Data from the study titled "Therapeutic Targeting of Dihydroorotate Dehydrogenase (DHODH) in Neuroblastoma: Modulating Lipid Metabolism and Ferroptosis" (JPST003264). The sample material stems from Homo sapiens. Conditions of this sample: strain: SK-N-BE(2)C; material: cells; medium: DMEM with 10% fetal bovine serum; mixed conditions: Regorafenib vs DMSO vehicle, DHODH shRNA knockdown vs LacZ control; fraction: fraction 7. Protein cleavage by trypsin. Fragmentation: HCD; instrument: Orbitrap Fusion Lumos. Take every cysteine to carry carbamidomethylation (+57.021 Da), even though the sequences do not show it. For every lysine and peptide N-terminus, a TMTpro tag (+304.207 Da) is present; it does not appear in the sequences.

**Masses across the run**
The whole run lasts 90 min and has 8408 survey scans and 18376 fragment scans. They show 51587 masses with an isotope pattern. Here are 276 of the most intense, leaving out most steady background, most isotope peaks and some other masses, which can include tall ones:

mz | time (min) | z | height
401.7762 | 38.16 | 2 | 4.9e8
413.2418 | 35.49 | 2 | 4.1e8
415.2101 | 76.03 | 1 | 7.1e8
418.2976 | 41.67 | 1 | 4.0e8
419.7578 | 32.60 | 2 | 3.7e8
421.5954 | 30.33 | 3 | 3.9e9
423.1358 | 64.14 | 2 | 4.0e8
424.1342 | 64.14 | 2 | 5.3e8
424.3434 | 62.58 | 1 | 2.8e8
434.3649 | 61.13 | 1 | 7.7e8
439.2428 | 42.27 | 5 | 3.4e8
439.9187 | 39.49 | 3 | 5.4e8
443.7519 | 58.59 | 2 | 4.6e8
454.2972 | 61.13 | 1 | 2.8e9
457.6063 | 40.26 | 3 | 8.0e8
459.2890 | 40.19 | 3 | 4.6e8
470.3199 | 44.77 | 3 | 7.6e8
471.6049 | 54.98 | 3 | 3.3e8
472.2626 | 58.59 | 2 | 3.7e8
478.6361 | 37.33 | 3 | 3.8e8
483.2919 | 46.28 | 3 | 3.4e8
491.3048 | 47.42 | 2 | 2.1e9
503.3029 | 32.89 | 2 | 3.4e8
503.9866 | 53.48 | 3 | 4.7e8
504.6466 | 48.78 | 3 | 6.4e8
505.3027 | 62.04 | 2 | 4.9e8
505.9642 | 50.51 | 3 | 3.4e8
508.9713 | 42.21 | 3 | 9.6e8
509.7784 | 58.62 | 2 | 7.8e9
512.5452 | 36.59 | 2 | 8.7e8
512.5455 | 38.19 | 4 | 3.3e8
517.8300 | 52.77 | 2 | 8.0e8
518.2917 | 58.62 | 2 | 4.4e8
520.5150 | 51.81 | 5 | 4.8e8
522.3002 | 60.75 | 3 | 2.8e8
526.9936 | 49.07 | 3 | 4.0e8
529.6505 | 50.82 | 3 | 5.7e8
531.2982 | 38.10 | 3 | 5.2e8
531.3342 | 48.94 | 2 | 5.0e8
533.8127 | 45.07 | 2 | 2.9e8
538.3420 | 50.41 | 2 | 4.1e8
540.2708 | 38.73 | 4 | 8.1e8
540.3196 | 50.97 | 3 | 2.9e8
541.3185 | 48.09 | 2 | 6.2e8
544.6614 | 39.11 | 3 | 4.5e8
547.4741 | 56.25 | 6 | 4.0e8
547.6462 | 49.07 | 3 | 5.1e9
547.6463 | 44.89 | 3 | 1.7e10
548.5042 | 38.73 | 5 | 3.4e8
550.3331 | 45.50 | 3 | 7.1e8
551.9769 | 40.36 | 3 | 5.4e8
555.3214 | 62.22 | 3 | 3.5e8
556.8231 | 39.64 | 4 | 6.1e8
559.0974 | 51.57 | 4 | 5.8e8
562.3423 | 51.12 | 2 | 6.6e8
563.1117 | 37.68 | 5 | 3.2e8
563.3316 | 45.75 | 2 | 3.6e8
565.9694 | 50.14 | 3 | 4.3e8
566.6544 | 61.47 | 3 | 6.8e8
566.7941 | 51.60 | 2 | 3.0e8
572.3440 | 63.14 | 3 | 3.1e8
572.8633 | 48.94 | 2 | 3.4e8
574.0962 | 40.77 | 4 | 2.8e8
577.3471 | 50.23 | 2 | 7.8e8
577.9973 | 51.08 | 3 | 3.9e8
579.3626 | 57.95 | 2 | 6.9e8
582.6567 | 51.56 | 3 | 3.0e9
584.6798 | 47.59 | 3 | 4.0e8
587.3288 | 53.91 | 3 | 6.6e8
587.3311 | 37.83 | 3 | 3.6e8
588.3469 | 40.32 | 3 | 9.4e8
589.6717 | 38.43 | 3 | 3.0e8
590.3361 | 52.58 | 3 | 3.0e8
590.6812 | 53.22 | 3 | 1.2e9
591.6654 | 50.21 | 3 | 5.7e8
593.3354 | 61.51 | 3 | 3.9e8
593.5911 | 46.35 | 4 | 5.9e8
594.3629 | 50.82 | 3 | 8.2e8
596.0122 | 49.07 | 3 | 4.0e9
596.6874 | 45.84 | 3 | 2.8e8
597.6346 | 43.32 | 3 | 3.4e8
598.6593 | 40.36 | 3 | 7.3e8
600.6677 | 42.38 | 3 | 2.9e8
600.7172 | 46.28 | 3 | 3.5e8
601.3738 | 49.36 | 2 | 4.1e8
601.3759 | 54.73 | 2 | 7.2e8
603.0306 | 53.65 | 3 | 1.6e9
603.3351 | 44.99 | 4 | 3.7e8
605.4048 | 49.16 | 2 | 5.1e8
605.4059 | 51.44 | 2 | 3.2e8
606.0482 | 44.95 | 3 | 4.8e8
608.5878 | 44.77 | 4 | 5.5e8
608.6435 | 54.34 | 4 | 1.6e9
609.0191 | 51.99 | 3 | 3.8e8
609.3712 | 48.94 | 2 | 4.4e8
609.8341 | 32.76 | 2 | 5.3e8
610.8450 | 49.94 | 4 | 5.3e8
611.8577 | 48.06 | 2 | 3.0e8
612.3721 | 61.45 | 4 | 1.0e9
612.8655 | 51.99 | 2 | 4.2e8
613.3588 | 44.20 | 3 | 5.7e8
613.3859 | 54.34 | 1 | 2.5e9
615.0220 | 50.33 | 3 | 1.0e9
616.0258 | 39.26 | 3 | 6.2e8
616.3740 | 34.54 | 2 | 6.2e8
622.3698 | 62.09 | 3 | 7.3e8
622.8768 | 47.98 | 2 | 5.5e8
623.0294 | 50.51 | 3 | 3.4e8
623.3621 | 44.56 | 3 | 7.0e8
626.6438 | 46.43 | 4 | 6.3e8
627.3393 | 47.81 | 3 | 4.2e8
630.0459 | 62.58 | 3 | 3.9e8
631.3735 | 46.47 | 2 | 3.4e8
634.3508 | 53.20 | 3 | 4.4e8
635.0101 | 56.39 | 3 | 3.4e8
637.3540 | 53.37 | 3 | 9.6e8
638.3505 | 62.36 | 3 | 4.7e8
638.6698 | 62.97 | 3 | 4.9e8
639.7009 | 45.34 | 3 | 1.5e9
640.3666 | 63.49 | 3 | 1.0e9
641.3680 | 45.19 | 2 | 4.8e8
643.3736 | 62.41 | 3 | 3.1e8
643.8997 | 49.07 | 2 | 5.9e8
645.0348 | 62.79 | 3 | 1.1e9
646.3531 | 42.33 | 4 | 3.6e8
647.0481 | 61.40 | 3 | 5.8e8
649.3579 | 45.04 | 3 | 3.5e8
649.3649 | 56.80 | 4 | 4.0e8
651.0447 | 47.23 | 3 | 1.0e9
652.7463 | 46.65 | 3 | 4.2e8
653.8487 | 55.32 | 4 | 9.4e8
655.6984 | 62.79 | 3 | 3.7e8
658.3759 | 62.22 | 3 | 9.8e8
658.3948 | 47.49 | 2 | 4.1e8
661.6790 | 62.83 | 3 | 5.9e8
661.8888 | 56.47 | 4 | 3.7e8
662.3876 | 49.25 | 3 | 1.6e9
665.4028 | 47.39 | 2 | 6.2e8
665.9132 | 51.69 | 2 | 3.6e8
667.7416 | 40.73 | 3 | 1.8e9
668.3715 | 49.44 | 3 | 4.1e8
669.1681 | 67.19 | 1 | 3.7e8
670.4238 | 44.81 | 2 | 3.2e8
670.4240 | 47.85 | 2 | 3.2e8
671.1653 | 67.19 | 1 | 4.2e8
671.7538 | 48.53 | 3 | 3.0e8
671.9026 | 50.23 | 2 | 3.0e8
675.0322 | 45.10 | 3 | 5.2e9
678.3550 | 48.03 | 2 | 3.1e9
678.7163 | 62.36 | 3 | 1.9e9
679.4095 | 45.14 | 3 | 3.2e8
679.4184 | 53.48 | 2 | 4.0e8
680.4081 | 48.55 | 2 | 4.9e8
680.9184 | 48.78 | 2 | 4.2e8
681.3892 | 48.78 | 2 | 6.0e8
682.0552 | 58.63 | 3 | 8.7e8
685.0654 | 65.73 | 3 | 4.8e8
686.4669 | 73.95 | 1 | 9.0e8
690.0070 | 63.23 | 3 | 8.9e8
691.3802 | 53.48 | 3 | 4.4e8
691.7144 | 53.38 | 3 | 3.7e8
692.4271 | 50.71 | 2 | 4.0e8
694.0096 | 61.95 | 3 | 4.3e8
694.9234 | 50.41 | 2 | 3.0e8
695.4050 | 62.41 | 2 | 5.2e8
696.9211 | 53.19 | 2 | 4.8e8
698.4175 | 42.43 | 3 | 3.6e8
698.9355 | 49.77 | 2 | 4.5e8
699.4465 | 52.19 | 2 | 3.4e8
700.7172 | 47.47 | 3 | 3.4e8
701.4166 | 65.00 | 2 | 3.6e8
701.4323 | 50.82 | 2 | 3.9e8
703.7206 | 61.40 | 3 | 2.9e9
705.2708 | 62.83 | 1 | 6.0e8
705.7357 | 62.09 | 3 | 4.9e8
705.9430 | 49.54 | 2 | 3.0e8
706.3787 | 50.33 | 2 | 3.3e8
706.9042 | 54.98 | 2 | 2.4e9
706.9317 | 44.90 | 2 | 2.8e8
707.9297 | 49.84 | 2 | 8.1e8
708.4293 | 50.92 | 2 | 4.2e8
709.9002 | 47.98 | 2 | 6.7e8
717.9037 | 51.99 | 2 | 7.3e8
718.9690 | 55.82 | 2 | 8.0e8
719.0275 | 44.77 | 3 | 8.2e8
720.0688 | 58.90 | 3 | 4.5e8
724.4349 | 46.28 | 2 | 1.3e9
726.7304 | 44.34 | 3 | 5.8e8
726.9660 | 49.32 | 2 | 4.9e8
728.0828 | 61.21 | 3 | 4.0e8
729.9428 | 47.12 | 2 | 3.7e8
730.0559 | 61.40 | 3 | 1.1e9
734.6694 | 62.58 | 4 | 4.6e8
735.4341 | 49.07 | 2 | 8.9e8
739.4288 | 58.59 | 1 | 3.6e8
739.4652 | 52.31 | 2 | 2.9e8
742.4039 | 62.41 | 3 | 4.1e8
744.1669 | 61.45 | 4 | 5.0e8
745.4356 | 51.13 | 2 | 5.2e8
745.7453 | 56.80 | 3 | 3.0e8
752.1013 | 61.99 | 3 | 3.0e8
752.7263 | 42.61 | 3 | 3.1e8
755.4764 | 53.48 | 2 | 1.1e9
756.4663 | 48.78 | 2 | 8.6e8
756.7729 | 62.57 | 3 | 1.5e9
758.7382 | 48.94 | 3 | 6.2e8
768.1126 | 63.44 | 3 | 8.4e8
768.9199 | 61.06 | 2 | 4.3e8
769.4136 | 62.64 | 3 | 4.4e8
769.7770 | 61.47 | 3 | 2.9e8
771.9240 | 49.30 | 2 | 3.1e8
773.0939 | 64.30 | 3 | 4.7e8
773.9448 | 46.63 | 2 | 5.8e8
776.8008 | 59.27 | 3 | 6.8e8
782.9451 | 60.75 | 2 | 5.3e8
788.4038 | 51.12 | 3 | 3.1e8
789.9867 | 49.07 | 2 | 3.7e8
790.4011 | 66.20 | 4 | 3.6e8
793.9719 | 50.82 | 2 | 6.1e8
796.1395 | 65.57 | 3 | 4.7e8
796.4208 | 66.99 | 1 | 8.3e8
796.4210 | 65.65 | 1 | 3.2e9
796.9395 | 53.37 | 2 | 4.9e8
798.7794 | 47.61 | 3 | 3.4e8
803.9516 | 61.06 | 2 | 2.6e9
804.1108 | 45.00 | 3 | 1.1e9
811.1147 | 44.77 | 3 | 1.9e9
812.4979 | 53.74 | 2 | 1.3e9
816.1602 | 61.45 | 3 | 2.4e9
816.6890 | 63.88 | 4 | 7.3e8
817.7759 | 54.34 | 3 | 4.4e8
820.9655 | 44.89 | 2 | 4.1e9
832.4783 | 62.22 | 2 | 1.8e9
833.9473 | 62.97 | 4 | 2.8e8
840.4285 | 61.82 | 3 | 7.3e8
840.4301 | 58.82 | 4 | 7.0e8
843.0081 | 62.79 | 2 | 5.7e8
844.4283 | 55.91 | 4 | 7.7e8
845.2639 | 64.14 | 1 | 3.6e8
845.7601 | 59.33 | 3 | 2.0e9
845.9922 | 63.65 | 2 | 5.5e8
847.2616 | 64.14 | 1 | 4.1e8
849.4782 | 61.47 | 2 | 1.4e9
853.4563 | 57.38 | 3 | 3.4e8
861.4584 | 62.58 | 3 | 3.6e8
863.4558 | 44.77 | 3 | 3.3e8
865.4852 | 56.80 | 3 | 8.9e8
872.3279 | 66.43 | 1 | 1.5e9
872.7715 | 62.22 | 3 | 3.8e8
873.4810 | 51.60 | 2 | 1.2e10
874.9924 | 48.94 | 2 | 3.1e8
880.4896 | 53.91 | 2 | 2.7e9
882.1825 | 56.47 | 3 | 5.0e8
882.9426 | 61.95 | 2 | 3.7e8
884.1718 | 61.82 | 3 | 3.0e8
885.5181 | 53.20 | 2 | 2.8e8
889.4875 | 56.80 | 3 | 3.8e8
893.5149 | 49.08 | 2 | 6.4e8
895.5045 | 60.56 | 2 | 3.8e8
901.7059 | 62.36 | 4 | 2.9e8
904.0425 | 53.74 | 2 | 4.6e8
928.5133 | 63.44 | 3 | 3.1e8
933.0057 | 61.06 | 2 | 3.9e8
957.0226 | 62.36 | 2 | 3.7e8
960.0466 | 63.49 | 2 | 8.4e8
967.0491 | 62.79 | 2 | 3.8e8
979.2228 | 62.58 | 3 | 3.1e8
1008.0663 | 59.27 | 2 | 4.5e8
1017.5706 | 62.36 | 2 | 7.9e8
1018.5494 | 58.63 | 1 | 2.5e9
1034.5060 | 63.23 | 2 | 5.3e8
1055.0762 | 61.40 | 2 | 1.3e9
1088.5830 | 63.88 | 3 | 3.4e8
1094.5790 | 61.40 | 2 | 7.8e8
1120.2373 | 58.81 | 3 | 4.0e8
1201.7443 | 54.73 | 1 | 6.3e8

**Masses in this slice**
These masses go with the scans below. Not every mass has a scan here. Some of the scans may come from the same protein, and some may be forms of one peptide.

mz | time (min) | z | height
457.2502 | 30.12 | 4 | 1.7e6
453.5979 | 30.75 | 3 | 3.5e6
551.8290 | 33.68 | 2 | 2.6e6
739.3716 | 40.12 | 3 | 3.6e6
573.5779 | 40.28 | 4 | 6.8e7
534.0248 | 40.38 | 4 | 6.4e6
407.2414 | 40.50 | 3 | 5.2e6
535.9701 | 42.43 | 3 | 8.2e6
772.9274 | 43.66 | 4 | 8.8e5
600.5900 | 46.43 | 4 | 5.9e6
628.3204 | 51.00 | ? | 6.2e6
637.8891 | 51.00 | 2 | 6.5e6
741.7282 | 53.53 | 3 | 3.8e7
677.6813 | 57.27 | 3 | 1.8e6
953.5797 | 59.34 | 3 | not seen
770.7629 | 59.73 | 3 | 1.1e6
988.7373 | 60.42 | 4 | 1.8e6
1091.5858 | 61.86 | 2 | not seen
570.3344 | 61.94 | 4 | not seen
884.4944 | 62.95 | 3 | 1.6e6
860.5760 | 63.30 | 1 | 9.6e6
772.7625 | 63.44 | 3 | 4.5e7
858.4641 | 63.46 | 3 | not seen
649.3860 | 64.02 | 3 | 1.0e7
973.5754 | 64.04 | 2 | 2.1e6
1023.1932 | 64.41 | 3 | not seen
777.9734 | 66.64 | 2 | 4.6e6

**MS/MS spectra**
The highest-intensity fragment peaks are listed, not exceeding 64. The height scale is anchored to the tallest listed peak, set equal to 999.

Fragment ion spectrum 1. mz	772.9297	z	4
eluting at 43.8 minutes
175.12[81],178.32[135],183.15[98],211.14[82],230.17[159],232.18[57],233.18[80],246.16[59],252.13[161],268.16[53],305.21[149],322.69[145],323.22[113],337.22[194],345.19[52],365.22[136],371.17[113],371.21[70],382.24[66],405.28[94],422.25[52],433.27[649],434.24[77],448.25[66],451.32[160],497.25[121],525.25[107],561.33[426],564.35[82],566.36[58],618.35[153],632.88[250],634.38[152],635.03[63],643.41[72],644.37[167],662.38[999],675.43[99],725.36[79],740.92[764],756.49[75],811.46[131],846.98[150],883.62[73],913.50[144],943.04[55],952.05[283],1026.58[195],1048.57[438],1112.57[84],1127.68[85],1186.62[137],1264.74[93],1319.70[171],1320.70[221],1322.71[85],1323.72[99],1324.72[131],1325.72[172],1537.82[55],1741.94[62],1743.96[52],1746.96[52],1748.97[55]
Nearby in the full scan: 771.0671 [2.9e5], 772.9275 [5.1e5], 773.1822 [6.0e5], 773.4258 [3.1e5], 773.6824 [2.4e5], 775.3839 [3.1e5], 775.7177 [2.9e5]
Peak annotations: 451.32: y1 +K, 883.62: y2 +K, 1127.68: y4 +ED, 564.35: y4^2+, 1264.74: y5 +H, 632.88: y5^2+, 422.25: y5^3+, 811.46: y9^2+, 846.98: y10^2+ +A, 952.05: y12^2+ +PL, 635.03: y12^3+, 433.27: b1 +Q, 561.33: b2 +Q, 662.38: b3 +T, 913.50: b6 +PPG, 1026.58: b7 +L, 1186.62: b8 +C, 1319.70: b19^2+, 943.04: y12-H2O^2+, 644.37: b3-H2O, 405.28: a1, 634.38: a3, 183.15: internal PL-CO, 211.14: internal PL, 252.13: internal PPG, 268.16: internal PGL, 365.22: internal PPGL, 371.17: internal LCP, 525.25: internal PPGLC, 305.21: cleaved tag
Best candidate: QQTPPGLCPLAGNSVHEDKK (99%)

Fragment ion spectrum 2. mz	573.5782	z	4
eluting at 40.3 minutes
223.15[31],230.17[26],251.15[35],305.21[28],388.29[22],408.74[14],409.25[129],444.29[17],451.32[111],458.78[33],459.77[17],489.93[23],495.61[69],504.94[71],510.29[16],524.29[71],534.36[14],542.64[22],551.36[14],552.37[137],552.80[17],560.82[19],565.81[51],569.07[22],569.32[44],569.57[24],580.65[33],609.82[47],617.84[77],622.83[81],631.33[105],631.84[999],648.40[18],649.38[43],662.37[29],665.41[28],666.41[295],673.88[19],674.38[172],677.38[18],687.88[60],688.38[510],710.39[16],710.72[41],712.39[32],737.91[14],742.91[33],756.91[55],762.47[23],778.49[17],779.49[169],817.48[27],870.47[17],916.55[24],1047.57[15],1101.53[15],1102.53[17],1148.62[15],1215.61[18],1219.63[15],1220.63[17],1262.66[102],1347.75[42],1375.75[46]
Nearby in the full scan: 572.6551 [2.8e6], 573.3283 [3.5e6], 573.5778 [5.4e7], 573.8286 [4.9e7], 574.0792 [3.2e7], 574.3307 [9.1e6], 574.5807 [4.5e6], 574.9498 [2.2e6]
Peak annotations: 451.32: y1 +K, 552.37: y2 +T, 666.41: y3 +N, 779.49: y4 +L, 916.55: y5 +H, 458.78: y5^2+, 737.91: y10^2+, 817.48: b4, 409.25: b4^2+, 459.77: b5^2+ +T, 1047.57: b6 +E, 524.29: b6^2+, 1148.62: b7 +T, 1262.66: b8 +N, 631.84: b8^2+, 1375.75: b9 +L, 688.38: b9^2+, 756.91: b10^2+ +H, 504.94: b10^3+, 542.64: b11^3+ +L, 870.47: b12^2+ +N, 580.65: b12^3+, 534.36: y2-H2O, 648.40: y3-H2O, 649.38: y3-NH3, 762.47: y4-NH3, 565.81: b7-H2O^2+, 622.83: b8-H2O^2+, 1347.75: a9, 569.07: p-H2O^4+, 569.32: p-NH3^4+, 223.15: internal LH-CO, 251.15: internal LH, 305.21: cleaved tag, 569.57: p-NH3^4+ iso1
Best candidate: RQLDTETNLHLNTK (99%)

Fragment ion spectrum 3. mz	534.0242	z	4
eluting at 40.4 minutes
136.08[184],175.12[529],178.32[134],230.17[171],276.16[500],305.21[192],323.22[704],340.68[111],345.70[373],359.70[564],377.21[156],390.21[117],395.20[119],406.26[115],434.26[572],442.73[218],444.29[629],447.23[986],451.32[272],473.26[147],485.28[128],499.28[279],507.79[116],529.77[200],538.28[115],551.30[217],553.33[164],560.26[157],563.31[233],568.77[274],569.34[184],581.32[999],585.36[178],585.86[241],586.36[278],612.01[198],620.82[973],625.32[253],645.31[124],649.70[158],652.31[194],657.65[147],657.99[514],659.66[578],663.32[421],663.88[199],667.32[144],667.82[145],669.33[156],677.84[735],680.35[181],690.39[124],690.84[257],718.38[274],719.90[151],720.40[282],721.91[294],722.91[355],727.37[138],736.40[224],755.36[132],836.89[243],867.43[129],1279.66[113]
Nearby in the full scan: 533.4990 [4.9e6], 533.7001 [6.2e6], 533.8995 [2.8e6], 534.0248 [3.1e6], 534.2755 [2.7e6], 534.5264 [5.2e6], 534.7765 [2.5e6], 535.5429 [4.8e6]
Peak annotations: 175.12: y1 +R, 551.30: y4 +GYR, 276.16: y4^2+, 680.35: y5 +E, 340.68: y5^2+, 390.21: y6^2+ +V, 447.23: y7^2+ +N, 568.77: y9^2+ +QD, 625.32: y10^2+ +L, 690.84: y11^2+ +M, 755.36: y12^2+ +E, 836.89: y13^2+ +Y, 377.21: b3^2+ +RYE, 442.73: b4^2+ +M, 499.28: b5^2+ +L, 563.31: b6^2+ +Q, 620.82: b7^2+ +D, 677.84: b8^2+ +N, 727.37: b9^2+ +V, 663.32: y5-NH3, 560.26: y9-NH3^2+, 736.40: b3-NH3, 867.43: b4-NH3, 669.33: b8-NH3^2+, 529.77: p-NH3^4+, 136.08: immonium Y, 305.21: cleaved tag
Best candidate: RYEMLQDNVEGYRR (99%)

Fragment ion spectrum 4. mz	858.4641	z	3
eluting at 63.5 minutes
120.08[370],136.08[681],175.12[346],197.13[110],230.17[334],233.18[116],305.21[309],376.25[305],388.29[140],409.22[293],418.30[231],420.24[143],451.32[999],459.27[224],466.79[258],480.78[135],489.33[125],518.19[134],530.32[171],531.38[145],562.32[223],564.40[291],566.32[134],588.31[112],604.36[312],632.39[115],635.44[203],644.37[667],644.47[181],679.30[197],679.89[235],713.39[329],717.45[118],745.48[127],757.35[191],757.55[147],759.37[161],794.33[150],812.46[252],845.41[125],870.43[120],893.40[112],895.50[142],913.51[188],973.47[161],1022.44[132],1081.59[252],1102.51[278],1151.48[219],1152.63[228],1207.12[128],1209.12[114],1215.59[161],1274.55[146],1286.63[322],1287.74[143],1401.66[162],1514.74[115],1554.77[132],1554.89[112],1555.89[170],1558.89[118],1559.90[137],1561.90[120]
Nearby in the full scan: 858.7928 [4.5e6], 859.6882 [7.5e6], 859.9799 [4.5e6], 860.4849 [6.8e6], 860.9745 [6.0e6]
Peak annotations: 175.12: y1 +R, 459.27: y4 +GIN, 588.31: y5 +E, 845.41: y7 +QE, 973.47: y8 +Q, 1102.51: y9 +E, 1215.59: y10 +L, 1286.63: y11 +A, 1401.66: y12 +D, 1514.74: y13 +L, 480.78: b6^2+, 530.32: b7^2+ +V, 1287.74: b9 +LD, 644.37: b9^2+, 679.89: b10^2+ +A, 305.21: cleaved tag
Best candidate: RTPMGIVLDALEQQEEGINR (90%)

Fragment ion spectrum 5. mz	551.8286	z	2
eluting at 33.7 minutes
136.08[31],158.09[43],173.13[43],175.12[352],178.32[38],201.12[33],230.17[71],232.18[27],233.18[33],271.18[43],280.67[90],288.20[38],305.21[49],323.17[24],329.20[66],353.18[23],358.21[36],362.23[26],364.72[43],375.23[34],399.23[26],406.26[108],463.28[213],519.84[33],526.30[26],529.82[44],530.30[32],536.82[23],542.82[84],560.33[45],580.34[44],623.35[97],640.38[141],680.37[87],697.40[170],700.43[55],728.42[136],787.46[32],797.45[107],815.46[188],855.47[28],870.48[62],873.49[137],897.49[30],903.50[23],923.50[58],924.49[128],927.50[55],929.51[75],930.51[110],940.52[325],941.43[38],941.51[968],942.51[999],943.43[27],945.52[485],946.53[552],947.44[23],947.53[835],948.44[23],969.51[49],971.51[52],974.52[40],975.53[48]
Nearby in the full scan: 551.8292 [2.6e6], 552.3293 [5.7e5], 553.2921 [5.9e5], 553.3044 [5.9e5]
Peak annotations: 175.12: y1 +R, 288.20: y2 +I, 375.23: y3 +S, 640.38: y6 +PPA, 697.40: y7 +G, 406.26: b1 +T, 463.28: b2 +G, 560.33: b3 +P, 728.42: b5 +PA, 815.46: b6 +S, 158.09: y1-NH3, 271.18: y2-NH3, 358.21: y3-NH3, 526.30: y5-NH3, 623.35: y6-NH3, 680.37: y7-NH3, 797.45: b6-H2O, 700.43: a5, 787.46: a6, 542.82: p-H2O^2+, 323.17: internal GPPA, 353.18: internal PPAS, 305.21: cleaved tag
Best candidate: TGPPASIR (99%)

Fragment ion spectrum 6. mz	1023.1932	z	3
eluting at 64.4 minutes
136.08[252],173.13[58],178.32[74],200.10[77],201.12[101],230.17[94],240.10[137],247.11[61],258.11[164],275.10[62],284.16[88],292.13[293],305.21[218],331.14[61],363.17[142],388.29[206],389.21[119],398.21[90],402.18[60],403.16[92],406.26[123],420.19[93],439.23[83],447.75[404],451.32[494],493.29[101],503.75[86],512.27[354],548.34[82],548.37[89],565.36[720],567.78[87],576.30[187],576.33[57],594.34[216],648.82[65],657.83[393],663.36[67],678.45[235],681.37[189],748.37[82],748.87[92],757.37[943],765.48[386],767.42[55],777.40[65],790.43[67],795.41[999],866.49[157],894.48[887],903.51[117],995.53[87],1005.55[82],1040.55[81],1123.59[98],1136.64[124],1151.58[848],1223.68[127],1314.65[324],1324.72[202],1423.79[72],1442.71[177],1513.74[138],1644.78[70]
Peak annotations: 451.32: y1 +K, 565.36: y2 +N, 678.45: y3 +L, 765.48: y4 +S, 1136.64: y7 +LEE, 1223.68: y8 +S, 1324.72: y9 +T, 1423.79: y10 +V, 406.26: b1 +T, 493.29: b2 +S, 594.34: b3 +T, 681.37: b4 +S, 795.41: b5 +N, 894.48: b6 +V, 1151.58: b8 +EQ, 1314.65: b9 +Y, 1442.71: b10 +Q, 1513.74: b11 +A, 1644.78: b12 +M, 548.34: y2-NH3, 1005.55: y6-H2O, 576.33: b3-H2O, 663.36: b4-H2O, 777.40: b5-H2O, 767.42: a5, 866.49: a6, 1123.59: a8, 173.13: internal VT-CO, 200.10: internal QA, 201.12: internal VT, 240.10: internal EQ-H2O, 258.11: internal EQ, 292.13: internal QY, 331.14: internal QAM, 363.17: internal YQA, 420.19: internal QYQ, 136.08: immonium Y, 305.21: cleaved tag
Best candidate: TSTSNVEQYQAMVTSLEESLNK (99%)

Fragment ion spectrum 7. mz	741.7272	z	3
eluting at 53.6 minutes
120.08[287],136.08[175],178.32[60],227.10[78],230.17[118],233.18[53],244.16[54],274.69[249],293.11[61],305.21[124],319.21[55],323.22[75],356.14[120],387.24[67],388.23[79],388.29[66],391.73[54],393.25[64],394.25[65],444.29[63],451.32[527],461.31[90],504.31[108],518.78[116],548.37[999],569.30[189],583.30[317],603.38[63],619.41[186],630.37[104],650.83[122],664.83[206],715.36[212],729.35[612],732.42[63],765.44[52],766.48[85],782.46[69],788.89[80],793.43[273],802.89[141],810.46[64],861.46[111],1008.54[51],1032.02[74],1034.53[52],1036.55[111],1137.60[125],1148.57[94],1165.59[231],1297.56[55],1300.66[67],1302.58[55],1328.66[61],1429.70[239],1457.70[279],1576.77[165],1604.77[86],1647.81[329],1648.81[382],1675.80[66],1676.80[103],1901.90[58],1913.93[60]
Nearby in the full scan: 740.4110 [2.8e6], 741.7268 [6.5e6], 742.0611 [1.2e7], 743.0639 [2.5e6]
Peak annotations: 451.32: y1 +K, 548.37: y2 +P, 274.69: y2^2+, 619.41: y3 +A, 766.48: y4 +F, 1576.77: y10, 788.89: y10^2+, 461.31: b1 +R, 810.46: b3 +WY, 1036.55: b5 +PE, 518.78: b5^2+, 1165.59: b6 +E, 583.30: b6^2+, 1328.66: b7 +Y, 664.83: b7^2+, 1457.70: b8 +E, 729.35: b8^2+, 1604.77: b9 +F, 802.89: b9^2+, 1675.80: b10 +A, 630.37: b2-NH3, 793.43: b3-NH3, 1148.57: b6-NH3, 782.46: a3, 1137.60: a6, 1300.66: a7, 1429.70: a8, 1647.81: a10, 227.10: internal PE, 293.11: internal EY, 356.14: internal PEE, 120.08: immonium F, 136.08: immonium Y, 305.21: cleaved tag, 1648.81: a10 iso1, 1676.80: b10 iso1
Best candidate: RWYPEEYEFAPK (99%)

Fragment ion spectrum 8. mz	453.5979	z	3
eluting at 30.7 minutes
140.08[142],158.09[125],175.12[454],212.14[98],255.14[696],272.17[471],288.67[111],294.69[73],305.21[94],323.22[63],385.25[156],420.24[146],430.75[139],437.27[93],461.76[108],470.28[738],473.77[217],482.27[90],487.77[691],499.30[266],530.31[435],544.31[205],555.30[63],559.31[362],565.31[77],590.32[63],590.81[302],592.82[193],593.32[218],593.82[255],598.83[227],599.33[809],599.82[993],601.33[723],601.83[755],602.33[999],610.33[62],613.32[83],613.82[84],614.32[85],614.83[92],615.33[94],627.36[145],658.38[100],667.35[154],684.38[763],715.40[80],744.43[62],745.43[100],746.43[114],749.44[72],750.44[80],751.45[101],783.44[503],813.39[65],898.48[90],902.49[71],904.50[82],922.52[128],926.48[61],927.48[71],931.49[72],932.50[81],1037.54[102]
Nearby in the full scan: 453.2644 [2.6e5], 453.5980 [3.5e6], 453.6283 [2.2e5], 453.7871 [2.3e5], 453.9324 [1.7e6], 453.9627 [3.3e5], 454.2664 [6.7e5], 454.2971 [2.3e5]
Peak annotations: 175.12: y1 +R, 272.17: y2 +P, 385.25: y3 +L, 499.30: y4 +N, 627.36: y5 +Q, 684.38: y6 +G, 783.44: y7 +V, 470.28: y8^2+ +R, 420.24: b1 +D, 288.67: b2^2+ +R, 430.75: b5^2+ +VGQ, 487.77: b6^2+ +N, 544.31: b7^2+ +L, 158.09: y1-NH3, 255.14: y2-NH3, 482.27: y4-NH3, 610.33: y5-NH3, 667.35: y6-NH3, 922.52: y8-NH3, 461.76: y8-NH3^2+, 559.31: b2-NH3, 658.38: b3-NH3, 715.40: b4-NH3, 305.21: cleaved tag
Best candidate: DRVGQNLPR (99%)

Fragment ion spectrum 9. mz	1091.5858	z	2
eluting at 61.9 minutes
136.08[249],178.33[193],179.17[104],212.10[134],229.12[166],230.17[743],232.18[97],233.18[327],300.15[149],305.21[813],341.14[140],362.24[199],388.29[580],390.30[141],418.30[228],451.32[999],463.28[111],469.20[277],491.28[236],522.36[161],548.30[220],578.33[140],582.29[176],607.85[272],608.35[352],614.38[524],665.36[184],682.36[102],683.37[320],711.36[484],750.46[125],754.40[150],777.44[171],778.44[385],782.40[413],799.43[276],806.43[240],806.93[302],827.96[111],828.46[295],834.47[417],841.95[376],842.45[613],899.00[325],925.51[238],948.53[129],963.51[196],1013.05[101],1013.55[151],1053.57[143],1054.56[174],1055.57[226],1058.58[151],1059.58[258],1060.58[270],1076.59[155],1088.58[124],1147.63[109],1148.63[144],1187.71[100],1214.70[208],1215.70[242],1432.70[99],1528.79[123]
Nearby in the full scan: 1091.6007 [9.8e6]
Peak annotations: 451.32: y1 +K, 522.36: y2 +A, 418.30: b1 +L, 578.33: b2 +C, 665.36: b3 +S, 778.44: b4 +L, 925.51: b5 +F, 1088.58: b6 +Y, 1432.70: b9 +TNE, 1076.59: y7-H2O, 390.30: a1, 1060.58: a6, 136.08: immonium Y, 305.21: cleaved tag
Best candidate: LCSLFYTNEEVAK (99%)

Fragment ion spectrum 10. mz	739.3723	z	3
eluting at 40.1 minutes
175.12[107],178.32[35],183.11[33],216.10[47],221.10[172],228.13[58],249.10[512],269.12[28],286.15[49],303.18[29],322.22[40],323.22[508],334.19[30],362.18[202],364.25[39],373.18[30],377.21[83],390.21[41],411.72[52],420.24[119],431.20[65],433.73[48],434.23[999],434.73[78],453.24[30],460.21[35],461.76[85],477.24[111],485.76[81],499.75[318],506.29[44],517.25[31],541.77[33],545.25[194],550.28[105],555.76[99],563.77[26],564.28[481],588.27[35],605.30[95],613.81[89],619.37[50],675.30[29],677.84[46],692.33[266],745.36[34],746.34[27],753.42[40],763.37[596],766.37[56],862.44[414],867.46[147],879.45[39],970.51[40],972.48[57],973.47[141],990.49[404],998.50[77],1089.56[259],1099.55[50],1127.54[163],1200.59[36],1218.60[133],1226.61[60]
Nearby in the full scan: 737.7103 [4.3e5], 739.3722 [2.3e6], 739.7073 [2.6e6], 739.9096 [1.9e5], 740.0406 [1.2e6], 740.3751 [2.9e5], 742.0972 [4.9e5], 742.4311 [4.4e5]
Peak annotations: 175.12: y1 +R, 303.18: y2 +Q, 390.21: y3 +S, 477.24: y4 +S, 605.30: y5 +Q, 692.33: y6 +S, 763.37: y7 +A, 862.44: y8 +V, 990.49: y9 +Q, 1089.56: y10 +V, 1218.60: y11 +E, 753.42: b4, 377.21: b4^2+, 867.46: b5 +N, 434.23: b5^2+, 998.50: b6 +M, 499.75: b6^2+, 1127.54: b7 +E, 564.28: b7^2+, 1226.61: b8 +V, 613.81: b8^2+, 677.84: b9^2+ +Q, 286.15: y2-NH3, 373.18: y3-NH3, 460.21: y4-NH3, 588.27: y5-NH3, 675.30: y6-NH3, 745.36: y7-H2O, 746.34: y7-NH3, 972.48: y9-H2O, 973.47: y9-NH3, 1200.59: y11-H2O, 555.76: b7-NH3^2+, 970.51: a6, 1099.55: a7, 216.10: internal SQ, 228.13: internal VQ
Best candidate: Q[Ammonia-loss]HLSNMEVQVASQSSQR (65%) or HQ[Ammonia-loss]LSNMEVQVASQSSQR (5%)
The order of two neighbouring residues is in doubt.

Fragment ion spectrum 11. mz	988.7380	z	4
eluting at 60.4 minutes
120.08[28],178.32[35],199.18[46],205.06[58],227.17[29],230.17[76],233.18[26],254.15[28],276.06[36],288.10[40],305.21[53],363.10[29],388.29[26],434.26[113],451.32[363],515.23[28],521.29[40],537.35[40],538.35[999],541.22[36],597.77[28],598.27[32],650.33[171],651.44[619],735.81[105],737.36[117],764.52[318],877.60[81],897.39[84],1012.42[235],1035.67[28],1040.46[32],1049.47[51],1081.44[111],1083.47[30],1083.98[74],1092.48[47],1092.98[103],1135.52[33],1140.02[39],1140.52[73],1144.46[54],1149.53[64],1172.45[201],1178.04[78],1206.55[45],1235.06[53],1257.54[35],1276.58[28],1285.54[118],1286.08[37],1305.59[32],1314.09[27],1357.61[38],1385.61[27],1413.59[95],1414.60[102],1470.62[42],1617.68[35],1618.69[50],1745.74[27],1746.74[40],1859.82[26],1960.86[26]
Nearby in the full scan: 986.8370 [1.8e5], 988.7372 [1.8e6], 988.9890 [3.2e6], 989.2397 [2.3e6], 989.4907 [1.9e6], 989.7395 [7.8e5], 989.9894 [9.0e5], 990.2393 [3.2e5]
Peak annotations: 451.32: y1 +K, 538.35: y2 +S, 651.44: y3 +I, 764.52: y4 +L, 877.60: y5 +L, 1035.67: y7 +GT, 434.26: b1 +E, 521.29: b2 +S, 650.33: b3 +E, 737.36: b4 +S, 897.39: b5 +C, 1012.42: b6 +D, 1172.45: b7 +C, 1285.54: b8 +L, 1413.59: b9 +Q, 1470.62: b10 +G, 1617.68: b11 +F, 1745.74: b12 +Q, 1092.48: b16^2+, 1385.61: b24^2+, 1040.46: b15-NH3^2+, 1083.47: b16-H2O^2+, 1083.98: b16-NH3^2+, 1140.02: b17-H2O^2+, 1140.52: b17-NH3^2+, 1276.58: b21-NH3^2+, 1144.46: a7, 1257.54: a8, 199.18: internal LL-CO, 205.06: internal GM[Oxidation], 227.17: internal LL, 276.06: internal CD, 363.10: internal SCD, 120.08: immonium F, 305.21: cleaved tag, 1092.98: b16^2+ iso1, 1414.60: b9 iso1, 1618.69: b11 iso1, 1746.74: b12 iso1
Best candidate: ESESCDCLQGFQLTHSLGGGTGSGM[Oxidation]GTLLISK (99%)

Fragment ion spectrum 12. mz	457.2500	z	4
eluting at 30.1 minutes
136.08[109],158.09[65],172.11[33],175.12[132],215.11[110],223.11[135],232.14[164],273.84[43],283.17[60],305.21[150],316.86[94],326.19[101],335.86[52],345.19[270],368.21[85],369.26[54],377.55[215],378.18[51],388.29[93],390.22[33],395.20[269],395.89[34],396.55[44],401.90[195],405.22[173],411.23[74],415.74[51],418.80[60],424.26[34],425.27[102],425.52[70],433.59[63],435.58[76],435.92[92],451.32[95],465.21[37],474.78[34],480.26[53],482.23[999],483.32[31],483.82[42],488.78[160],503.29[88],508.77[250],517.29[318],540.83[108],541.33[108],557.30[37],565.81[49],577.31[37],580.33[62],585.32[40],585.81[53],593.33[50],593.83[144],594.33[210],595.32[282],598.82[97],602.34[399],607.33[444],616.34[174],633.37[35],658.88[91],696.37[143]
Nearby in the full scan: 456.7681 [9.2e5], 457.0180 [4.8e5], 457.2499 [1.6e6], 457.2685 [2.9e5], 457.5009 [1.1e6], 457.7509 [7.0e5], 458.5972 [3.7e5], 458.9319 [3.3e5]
Peak annotations: 175.12: y1 +R, 232.14: y2 +G, 395.20: y3 +Y, 482.23: y4 +S, 595.32: y5 +L, 696.37: y6 +T, 424.26: b4^2+, 283.17: b4^3+, 488.78: b5^2+ +E, 326.19: b5^3+, 517.29: b6^2+ +G, 345.19: b6^3+, 565.81: b7^2+ +P, 377.55: b7^3+, 616.34: b8^2+ +T, 411.23: b8^3+, 158.09: y1-NH3, 215.11: y2-NH3, 378.18: y3-NH3, 465.21: y4-NH3, 577.31: y5-H2O, 415.74: b4-NH3^2+, 480.26: b5-NH3^2+, 508.77: b6-NH3^2+, 557.30: b7-NH3^2+, 607.33: b8-H2O^2+, 136.08: immonium Y, 305.21: cleaved tag
Best candidate: RRTEEGPTLSYGR (99%)

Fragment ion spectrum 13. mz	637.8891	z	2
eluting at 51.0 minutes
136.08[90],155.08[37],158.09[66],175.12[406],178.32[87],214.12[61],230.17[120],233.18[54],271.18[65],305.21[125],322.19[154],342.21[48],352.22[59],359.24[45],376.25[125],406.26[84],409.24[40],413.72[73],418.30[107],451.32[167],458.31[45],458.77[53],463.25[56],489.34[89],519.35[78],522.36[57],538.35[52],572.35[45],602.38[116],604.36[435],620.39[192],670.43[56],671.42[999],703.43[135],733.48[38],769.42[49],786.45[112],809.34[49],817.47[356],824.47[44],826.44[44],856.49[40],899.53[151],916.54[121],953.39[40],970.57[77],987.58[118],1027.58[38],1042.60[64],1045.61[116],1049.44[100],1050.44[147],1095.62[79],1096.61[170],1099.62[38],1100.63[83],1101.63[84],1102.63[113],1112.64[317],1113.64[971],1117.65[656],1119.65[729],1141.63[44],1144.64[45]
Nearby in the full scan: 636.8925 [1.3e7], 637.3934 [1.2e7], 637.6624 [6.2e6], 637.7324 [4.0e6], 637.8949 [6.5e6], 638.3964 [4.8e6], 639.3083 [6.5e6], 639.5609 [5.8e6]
Peak annotations: 175.12: y1 +R, 359.24: y3 +AL, 458.31: y4 +V, 572.35: y5 +N, 671.42: y6 +V, 786.45: y7 +D, 899.53: y8 +L, 376.25: b1 +A, 489.34: b2 +L, 604.36: b3 +D, 703.43: b4 +V, 817.47: b5 +N, 916.54: b6 +V, 987.58: b7 +A, 158.09: y1-NH3, 271.18: y2-NH3, 342.21: y3-NH3, 769.42: y7-NH3, 305.21: cleaved tag
Best candidate: ALDVNVALR (99%)

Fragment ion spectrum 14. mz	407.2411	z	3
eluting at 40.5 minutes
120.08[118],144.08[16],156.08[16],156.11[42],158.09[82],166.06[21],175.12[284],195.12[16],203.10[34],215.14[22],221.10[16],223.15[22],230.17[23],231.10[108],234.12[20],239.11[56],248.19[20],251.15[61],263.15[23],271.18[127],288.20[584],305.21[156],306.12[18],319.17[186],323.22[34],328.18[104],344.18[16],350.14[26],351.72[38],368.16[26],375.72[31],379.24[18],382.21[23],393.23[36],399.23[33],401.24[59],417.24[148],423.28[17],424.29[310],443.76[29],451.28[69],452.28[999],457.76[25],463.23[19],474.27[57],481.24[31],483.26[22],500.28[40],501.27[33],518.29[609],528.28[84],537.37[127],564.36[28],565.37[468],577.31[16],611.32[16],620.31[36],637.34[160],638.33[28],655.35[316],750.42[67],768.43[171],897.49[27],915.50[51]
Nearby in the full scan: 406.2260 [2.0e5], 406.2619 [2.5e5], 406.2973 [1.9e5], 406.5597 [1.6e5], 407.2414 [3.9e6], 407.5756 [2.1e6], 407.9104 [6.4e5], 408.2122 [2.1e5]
Peak annotations: 175.12: y1 +R, 288.20: y2 +I, 417.24: y3 +E, 518.29: y4 +T, 655.35: y5 +H, 328.18: y5^2+, 768.43: y6 +L, 452.28: b1 +F, 565.37: b2 +L, 351.72: b3^2+ +H, 158.09: y1-NH3, 271.18: y2-NH3, 399.23: y3-H2O, 500.28: y4-H2O, 501.27: y4-NH3, 637.34: y5-H2O, 638.33: y5-NH3, 319.17: y5-H2O^2+, 750.42: y6-H2O, 375.72: y6-H2O^2+, 393.23: b4-H2O^2+, 457.76: b5-H2O^2+, 424.29: a1, 537.37: a2, 401.24: p-H2O^3+, 203.10: internal TE-CO, 221.10: internal HT-H2O, 223.15: internal LH-CO, 231.10: internal TE, 239.11: internal HT, 251.15: internal LH, 344.18: internal TEI, 350.14: internal HTE-H2O, 368.16: internal HTE, 481.24: internal LHTE, 120.08: immonium F, 305.21: cleaved tag
Best candidate: FLHTEIR (99%)

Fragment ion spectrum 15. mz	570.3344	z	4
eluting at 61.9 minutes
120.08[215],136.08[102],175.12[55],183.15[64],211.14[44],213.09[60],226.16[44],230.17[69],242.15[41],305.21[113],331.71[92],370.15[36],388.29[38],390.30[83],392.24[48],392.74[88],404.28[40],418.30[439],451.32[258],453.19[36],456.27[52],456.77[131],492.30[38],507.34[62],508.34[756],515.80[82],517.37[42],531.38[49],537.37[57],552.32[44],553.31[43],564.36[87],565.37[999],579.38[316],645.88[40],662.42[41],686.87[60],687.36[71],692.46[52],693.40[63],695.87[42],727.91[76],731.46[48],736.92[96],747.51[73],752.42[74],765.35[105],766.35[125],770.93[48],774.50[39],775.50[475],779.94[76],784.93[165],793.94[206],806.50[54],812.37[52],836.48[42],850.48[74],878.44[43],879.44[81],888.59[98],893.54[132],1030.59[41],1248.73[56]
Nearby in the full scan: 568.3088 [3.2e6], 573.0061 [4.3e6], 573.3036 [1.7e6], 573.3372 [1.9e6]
Peak annotations: 451.32: y1 +K, 226.16: y1^2+, 508.34: y2 +G, 579.38: y3 +A, 692.46: y4 +L, 806.50: y5 +N, 893.54: y6 +S, 1030.59: y7 +H, 515.80: y7^2+, 695.87: y10^2+ +QTM, 752.42: y11^2+ +I, 418.30: b1 +L, 565.37: b2 +F, 662.42: b3 +P, 775.50: b4 +L, 888.59: b5 +I, 1248.73: b8 +QTM, 693.40: b9^2+ +H, 736.92: b10^2+ +S, 793.94: b11^2+ +N, 850.48: b12^2+ +L, 686.87: y10-H2O^2+, 687.36: y10-NH3^2+, 727.91: b10-H2O^2+, 784.93: b11-H2O^2+, 390.30: a1, 537.37: a2, 747.51: a4, 183.15: internal PL-CO, 211.14: internal PL, 242.15: internal IQ, 370.15: internal TMH, 120.08: immonium F, 305.21: cleaved tag
Best candidate: LFPLIQTMHSNLAGK (99%)

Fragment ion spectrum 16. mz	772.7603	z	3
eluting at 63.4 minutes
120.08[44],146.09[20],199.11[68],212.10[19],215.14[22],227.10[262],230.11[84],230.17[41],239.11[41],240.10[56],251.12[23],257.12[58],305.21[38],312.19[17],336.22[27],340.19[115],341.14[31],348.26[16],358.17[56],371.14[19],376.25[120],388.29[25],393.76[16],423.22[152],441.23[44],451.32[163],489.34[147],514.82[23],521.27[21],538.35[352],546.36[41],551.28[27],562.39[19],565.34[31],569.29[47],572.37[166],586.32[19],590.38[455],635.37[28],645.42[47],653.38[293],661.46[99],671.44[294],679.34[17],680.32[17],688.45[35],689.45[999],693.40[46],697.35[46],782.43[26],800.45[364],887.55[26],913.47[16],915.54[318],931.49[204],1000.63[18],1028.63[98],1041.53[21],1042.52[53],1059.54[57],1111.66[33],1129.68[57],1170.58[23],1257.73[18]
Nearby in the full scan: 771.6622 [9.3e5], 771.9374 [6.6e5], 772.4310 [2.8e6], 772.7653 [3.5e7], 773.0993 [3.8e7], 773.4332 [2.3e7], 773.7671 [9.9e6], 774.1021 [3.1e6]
Peak annotations: 451.32: y1 +K, 538.35: y2 +S, 653.38: y3 +D, 800.45: y4 +F, 931.49: y5 +M, 1059.54: y6 +Q, 376.25: b1 +A, 489.34: b2 +L, 590.38: b3 +T, 689.45: b4 +V, 915.54: b6 +PE, 1028.63: b7 +L, 1129.68: b8 +T, 1257.73: b9 +Q, 635.37: y3-H2O, 782.43: y4-H2O, 913.47: y5-H2O, 1041.53: y6-H2O, 1042.52: y6-NH3, 521.27: y6-H2O^2+, 1170.58: y7-NH3, 572.37: b3-H2O, 671.44: b4-H2O, 1111.66: b8-H2O, 348.26: a1, 562.39: a3, 661.46: a4, 887.55: a6, 1000.63: a7, 199.11: internal PE-CO, 212.10: internal TQ-H2O, 215.14: internal LT, 227.10: internal PE, 230.11: internal TQ, 257.12: internal QQ, 340.19: internal PEL, 358.17: internal TQQ, 441.23: internal PELT, 569.29: internal PELTQ, 697.35: internal PELTQQ, 120.08: immonium F, 305.21: cleaved tag
Best candidate: ALTVPELTQQMFDSK (99%)

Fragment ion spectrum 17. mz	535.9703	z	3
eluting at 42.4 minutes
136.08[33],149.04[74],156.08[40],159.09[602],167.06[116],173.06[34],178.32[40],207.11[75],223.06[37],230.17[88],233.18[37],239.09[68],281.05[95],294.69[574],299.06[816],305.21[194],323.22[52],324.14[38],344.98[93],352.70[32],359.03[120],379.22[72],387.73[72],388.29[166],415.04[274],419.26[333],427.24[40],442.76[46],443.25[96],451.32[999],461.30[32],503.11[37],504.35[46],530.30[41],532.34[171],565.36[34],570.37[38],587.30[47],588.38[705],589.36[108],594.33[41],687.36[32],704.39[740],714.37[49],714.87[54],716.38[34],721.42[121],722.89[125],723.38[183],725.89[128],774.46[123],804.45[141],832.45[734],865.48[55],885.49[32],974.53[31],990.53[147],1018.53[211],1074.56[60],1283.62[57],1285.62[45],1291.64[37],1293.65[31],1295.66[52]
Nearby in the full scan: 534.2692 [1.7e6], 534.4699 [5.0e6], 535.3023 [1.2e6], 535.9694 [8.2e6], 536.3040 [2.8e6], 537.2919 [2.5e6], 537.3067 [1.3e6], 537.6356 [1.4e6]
Peak annotations: 451.32: y1 +K, 588.38: y2 +H, 294.69: y2^2+, 774.46: y3 +W, 387.73: y3^2+, 1074.56: y6 +GDQ, 594.33: y7^2+ +L, 419.26: b1 +N, 532.34: b2 +L, 589.36: b3 +G, 704.39: b4 +D, 832.45: b5 +Q, 1018.53: b6 +W, 570.37: y2-H2O, 379.22: y3-NH3^2+, 885.49: y4-NH3, 443.25: y4-NH3^2+, 687.36: b4-NH3, 504.35: a2, 804.45: a5, 990.53: a6, 530.30: p-NH3^3+, 173.06: internal GD, 324.14: internal WH, 159.09: immonium W, 305.21: cleaved tag
Best candidate: NLGDQWHK (99%)

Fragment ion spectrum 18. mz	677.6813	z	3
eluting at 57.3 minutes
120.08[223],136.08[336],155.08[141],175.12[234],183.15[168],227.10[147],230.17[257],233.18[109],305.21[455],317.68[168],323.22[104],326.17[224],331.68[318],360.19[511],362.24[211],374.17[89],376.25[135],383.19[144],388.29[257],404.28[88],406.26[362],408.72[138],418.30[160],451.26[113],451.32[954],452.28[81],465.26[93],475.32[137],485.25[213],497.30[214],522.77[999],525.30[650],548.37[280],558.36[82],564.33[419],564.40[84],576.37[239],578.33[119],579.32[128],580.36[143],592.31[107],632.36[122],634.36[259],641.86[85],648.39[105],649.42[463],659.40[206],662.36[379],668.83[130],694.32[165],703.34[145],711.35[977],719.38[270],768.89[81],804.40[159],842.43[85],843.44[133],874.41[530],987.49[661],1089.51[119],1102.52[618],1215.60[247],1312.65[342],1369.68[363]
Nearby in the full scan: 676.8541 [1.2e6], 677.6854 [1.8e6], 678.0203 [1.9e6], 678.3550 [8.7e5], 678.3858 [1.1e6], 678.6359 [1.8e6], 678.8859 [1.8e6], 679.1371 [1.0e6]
Peak annotations: 175.12: y1 +R, 485.25: y3 +FY, 711.35: y5 +PE, 874.41: y6 +Y, 987.49: y7 +L, 1102.52: y8 +D, 1215.60: y9 +L, 1312.65: y10 +P, 1369.68: y11 +G, 362.24: b1 +G, 525.30: b2 +Y, 662.36: b3 +H, 331.68: b3^2+, 719.38: b4 +G, 360.19: b4^2+, 408.72: b5^2+ +P, 465.26: b6^2+ +L, 522.77: b7^2+ +D, 579.32: b8^2+ +L, 694.32: y5-NH3, 497.30: a2, 634.36: a3, 155.08: internal GP, 227.10: internal PE, 326.17: internal PLD, 374.17: internal PEF, 383.19: internal GPLD, 120.08: immonium F, 136.08: immonium Y, 305.21: cleaved tag
Best candidate: GYHGPLDLYPEFYR (99%)

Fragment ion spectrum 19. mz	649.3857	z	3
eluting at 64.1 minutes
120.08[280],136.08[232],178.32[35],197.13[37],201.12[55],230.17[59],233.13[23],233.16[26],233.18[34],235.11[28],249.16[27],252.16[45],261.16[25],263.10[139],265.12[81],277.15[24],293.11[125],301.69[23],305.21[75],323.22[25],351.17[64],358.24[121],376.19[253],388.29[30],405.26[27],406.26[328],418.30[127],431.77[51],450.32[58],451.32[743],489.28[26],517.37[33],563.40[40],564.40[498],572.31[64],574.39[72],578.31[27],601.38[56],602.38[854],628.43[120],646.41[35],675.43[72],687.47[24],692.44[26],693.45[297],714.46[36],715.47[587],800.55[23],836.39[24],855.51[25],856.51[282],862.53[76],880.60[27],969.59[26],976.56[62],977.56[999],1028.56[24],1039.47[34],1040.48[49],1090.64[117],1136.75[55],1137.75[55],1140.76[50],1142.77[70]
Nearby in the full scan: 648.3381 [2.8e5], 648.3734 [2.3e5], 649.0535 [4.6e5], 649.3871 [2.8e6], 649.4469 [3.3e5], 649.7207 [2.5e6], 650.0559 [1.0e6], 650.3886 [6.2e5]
Peak annotations: 451.32: y1 +K, 564.40: y2 +I, 693.45: y3 +E, 856.51: y4 +Y, 969.59: y5 +I, 406.26: b1 +T, 602.38: b3 +PV, 715.47: b4 +L, 862.53: b5 +F, 977.56: b6 +D, 1090.64: b7 +I, 675.43: y3-H2O, 574.39: a3, 687.47: a4, 197.13: internal PV, 233.16: internal LF-CO, 235.11: internal FD-CO, 249.16: internal IY-CO, 261.16: internal LF, 263.10: internal FD, 265.12: internal YE-CO, 277.15: internal IY, 293.11: internal YE, 376.19: internal LFD, 572.31: internal PVLFD, 120.08: immonium F, 136.08: immonium Y, 305.21: cleaved tag
Best candidate: TPVLFDIYEIK (99%)

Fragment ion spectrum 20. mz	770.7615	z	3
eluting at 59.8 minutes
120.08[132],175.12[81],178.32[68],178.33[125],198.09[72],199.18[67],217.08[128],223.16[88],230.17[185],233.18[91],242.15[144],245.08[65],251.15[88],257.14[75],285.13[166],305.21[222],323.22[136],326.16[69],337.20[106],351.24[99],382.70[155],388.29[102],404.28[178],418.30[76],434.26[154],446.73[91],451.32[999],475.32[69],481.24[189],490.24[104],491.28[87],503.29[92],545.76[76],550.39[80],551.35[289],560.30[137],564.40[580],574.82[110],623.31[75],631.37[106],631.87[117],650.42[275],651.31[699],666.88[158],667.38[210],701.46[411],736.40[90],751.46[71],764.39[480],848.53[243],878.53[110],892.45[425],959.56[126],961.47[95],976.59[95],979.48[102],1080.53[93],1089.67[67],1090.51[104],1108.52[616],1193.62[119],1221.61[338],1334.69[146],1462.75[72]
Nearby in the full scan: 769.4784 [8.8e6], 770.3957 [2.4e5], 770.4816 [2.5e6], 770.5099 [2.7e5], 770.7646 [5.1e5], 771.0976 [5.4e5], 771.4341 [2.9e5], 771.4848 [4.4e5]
Peak annotations: 451.32: y1 +K, 564.40: y2 +L, 701.46: y3 +H, 351.24: y3^2+, 848.53: y4 +F, 976.59: y5 +Q, 1089.67: y6 +I, 434.26: b1 +E, 491.28: b2 +G, 651.31: b3 +C, 764.39: b4 +L, 892.45: b5 +Q, 979.48: b6 +S, 1108.52: b7 +E, 1221.61: b8 +L, 1334.69: b9 +I, 1462.75: b10 +Q, 959.56: y5-NH3, 961.47: b6-H2O, 1090.51: b7-H2O, 623.31: a3, 736.40: a4, 1080.53: a7, 217.08: internal SE, 223.16: internal HL-CO, 242.15: internal LQ, 251.15: internal HL, 257.14: internal FH-CO, 285.13: internal FH, 120.08: immonium F, 305.21: cleaved tag
Best candidate: EGCLQSELIQFHLK (99%)

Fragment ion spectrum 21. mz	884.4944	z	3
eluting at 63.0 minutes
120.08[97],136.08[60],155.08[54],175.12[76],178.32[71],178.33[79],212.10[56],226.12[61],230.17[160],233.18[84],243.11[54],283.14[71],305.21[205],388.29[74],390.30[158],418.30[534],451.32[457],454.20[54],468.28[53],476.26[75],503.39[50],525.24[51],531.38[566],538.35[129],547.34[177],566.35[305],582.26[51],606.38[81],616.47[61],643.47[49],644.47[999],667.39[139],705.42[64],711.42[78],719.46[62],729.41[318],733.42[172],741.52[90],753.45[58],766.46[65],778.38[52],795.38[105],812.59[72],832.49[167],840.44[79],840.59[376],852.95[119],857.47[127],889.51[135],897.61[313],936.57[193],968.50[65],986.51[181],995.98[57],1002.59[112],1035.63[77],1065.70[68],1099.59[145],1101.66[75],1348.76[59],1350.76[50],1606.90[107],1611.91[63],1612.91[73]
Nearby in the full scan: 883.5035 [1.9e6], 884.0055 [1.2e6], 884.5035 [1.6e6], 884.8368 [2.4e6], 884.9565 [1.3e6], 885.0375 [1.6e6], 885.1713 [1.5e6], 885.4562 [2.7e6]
Peak annotations: 451.32: y1 +K, 566.35: y2 +D, 729.41: y3 +Y, 857.47: y4 +Q, 986.51: y5 +E, 1099.59: y6 +L, 418.30: b1 +L, 531.38: b2 +I, 644.47: b3 +L, 741.52: b4 +P, 840.59: b5 +V, 897.61: b6 +G, 1065.70: b8 +PA, 840.44: y4-NH3, 968.50: y5-H2O, 390.30: a1, 503.39: a2, 616.47: a3, 812.59: a5, 155.08: internal GP, 226.12: internal GPA, 243.11: internal NQ, 283.14: internal GPAG, 525.24: internal PAGGNQ, 136.08: immonium Y, 305.21: cleaved tag
Best candidate: LILPVGPAGGNQMLEQYDK (99%)

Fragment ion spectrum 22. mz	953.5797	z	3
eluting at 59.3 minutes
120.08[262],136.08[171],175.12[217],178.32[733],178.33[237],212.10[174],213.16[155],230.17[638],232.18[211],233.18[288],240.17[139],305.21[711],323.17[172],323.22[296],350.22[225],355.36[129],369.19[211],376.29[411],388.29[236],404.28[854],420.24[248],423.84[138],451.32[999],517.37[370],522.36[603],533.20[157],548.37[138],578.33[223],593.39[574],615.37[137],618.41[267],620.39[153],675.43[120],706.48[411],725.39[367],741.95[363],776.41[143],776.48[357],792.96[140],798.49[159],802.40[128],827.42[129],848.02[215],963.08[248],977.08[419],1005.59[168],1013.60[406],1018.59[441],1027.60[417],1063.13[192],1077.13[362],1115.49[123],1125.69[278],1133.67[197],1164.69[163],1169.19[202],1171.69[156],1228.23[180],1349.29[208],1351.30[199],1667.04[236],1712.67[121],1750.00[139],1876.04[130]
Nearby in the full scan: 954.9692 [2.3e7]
Peak annotations: 451.32: y1 +K, 522.36: y2 +A, 593.39: y3 +A, 706.48: y4 +L, 1164.69: y9, 1171.69: y21^2+, 1228.23: y22^2+ +L, 404.28: b1 +V, 517.37: b2 +L, 618.41: b3 +T, 675.43: b4 +G, 776.48: b5 +T, 620.39: b9^2+, 741.95: b12^2+ +GVS, 798.49: b13^2+ +I, 848.02: b14^2+ +V, 977.08: b17^2+ +SGN, 1027.60: b18^2+ +T, 1077.13: b19^2+ +V, 1133.67: b20^2+ +L, 1169.19: b21^2+ +A, 1125.69: b8-NH3, 1018.59: b18-H2O^2+, 376.29: a1, 213.16: internal IV, 305.21: cleaved tag
Best candidate: VLTGTPLRPGVSIVSGNTVLAAK (99%)

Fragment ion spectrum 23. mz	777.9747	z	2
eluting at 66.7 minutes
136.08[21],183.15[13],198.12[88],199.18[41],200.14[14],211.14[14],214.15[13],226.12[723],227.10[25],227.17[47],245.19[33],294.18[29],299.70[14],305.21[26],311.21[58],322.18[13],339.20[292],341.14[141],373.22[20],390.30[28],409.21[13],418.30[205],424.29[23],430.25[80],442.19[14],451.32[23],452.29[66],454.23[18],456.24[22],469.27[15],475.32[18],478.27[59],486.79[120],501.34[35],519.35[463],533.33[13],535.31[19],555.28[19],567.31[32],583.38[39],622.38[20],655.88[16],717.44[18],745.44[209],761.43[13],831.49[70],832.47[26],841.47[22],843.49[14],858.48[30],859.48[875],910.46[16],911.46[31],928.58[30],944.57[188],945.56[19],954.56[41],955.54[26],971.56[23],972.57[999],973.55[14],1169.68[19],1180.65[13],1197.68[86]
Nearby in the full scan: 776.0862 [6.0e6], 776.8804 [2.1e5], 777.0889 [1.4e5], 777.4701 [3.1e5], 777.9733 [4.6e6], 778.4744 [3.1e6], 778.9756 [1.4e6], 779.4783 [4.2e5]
Peak annotations: 245.19: y2 +LL, 583.38: y5 +PQI, 418.30: b1 +I, 519.35: b2 +T, 745.44: b4 +PE, 859.48: b5 +N, 972.57: b6 +L, 1197.68: b8 +PQ, 227.17: y2-H2O, 501.34: b2-H2O, 841.47: b5-H2O, 954.56: b6-H2O, 955.54: b6-NH3, 1180.65: b8-NH3, 390.30: a1, 717.44: a4, 831.49: a5, 944.57: a6, 1169.68: a8, 183.15: internal LP-CO, 198.12: internal PQ-CO, 211.14: internal LP, 226.12: internal PQ, 227.10: internal PE, 339.20: internal LPQ, 341.14: internal PEN, 442.19: internal TPEN, 452.29: internal LPQI, 454.23: internal PENL, 305.21: cleaved tag
Best candidate: ITPENLPQILL (99%)

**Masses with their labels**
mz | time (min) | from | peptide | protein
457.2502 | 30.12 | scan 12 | RRTEEGPTLSYGR | MATR3
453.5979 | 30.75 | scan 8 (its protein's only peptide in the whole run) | DRVGQNLPR | AAR2 (rests on one peptide)
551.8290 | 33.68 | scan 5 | TGPPASIR | MTCL3
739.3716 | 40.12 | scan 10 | Q[Ammonia-loss]HLSNMEVQVASQSSQR (uncertain) | TPR, if the peptide is right
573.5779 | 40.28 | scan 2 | RQLDTETNLHLNTK | TPR
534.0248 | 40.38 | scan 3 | RYEMLQDNVEGYRR | TPR
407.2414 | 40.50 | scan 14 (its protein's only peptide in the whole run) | FLHTEIR | PITRM1 (rests on one peptide)
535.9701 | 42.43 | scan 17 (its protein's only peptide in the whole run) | NLGDQWHK | RPIA (rests on one peptide)
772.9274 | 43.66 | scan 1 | QQTPPGLCPLAGNSVHEDKK | REXO2
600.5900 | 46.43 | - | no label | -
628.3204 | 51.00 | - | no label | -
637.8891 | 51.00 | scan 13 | ALDVNVALR | RBP1
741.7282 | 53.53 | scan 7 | RWYPEEYEFAPK | REXO2
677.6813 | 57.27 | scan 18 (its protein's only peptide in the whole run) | GYHGPLDLYPEFYR | ALG9 (rests on one peptide)
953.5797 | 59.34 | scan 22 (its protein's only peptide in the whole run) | VLTGTPLRPGVSIVSGNTVLAAK | CHD8 (rests on one peptide)
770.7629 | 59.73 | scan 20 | EGCLQSELIQFHLK | MTCL3
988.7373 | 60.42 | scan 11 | ESESCDCLQGFQLTHSLGGGTGSGM[Oxidation]GTLLISK | TUBB2A (or a close relative)
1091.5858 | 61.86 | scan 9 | LCSLFYTNEEVAK | MATR3
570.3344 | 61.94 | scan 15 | LFPLIQTMHSNLAGK | PABPC4
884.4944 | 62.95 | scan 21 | LILPVGPAGGNQMLEQYDK | PCMT1
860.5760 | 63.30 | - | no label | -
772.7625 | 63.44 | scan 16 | ALTVPELTQQMFDSK | TUBB2A (or a close relative)
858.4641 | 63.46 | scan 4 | RTPMGIVLDALEQQEEGINR | ARL6IP5
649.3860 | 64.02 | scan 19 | TPVLFDIYEIK | ANXA11
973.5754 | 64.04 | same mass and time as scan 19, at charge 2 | TPVLFDIYEIK | ANXA11
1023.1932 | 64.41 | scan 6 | TSTSNVEQYQAMVTSLEESLNK | TPR
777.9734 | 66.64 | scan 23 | ITPENLPQILL | MATR3

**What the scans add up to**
- Scans 1 and 7: 2 peptides of Oligoribonuclease, mitochondrial (REXO2, Q9Y3B8). These scans cover residues 130-149 and 178-189 of its 237 residues.
- Scans 2, 3 and 6: 3 peptides of Nucleoprotein TPR (TPR, P12270). These scans cover residues 724-737, 878-891 and 957-978 of its 2363 residues. Scan 10 may belong here too.
- Scans 5 and 20: 2 peptides of Microtubule cross-linking factor 3 (MTCL3, Q5TF21). These scans cover residues 89-96 and 252-265 of its 947 residues.
- Scans 9, 12 and 23: 3 peptides of Matrin-3 (MATR3, P43243). These scans cover residues 133-143, 148-160 and 805-817 of its 847 residues.
- Scans 11 and 16: 2 peptides of Tubulin beta-2A chain (TUBB2A, Q13885). These scans cover residues 123-154 and 283-297 of its 445 residues. Each could also come from a close relative.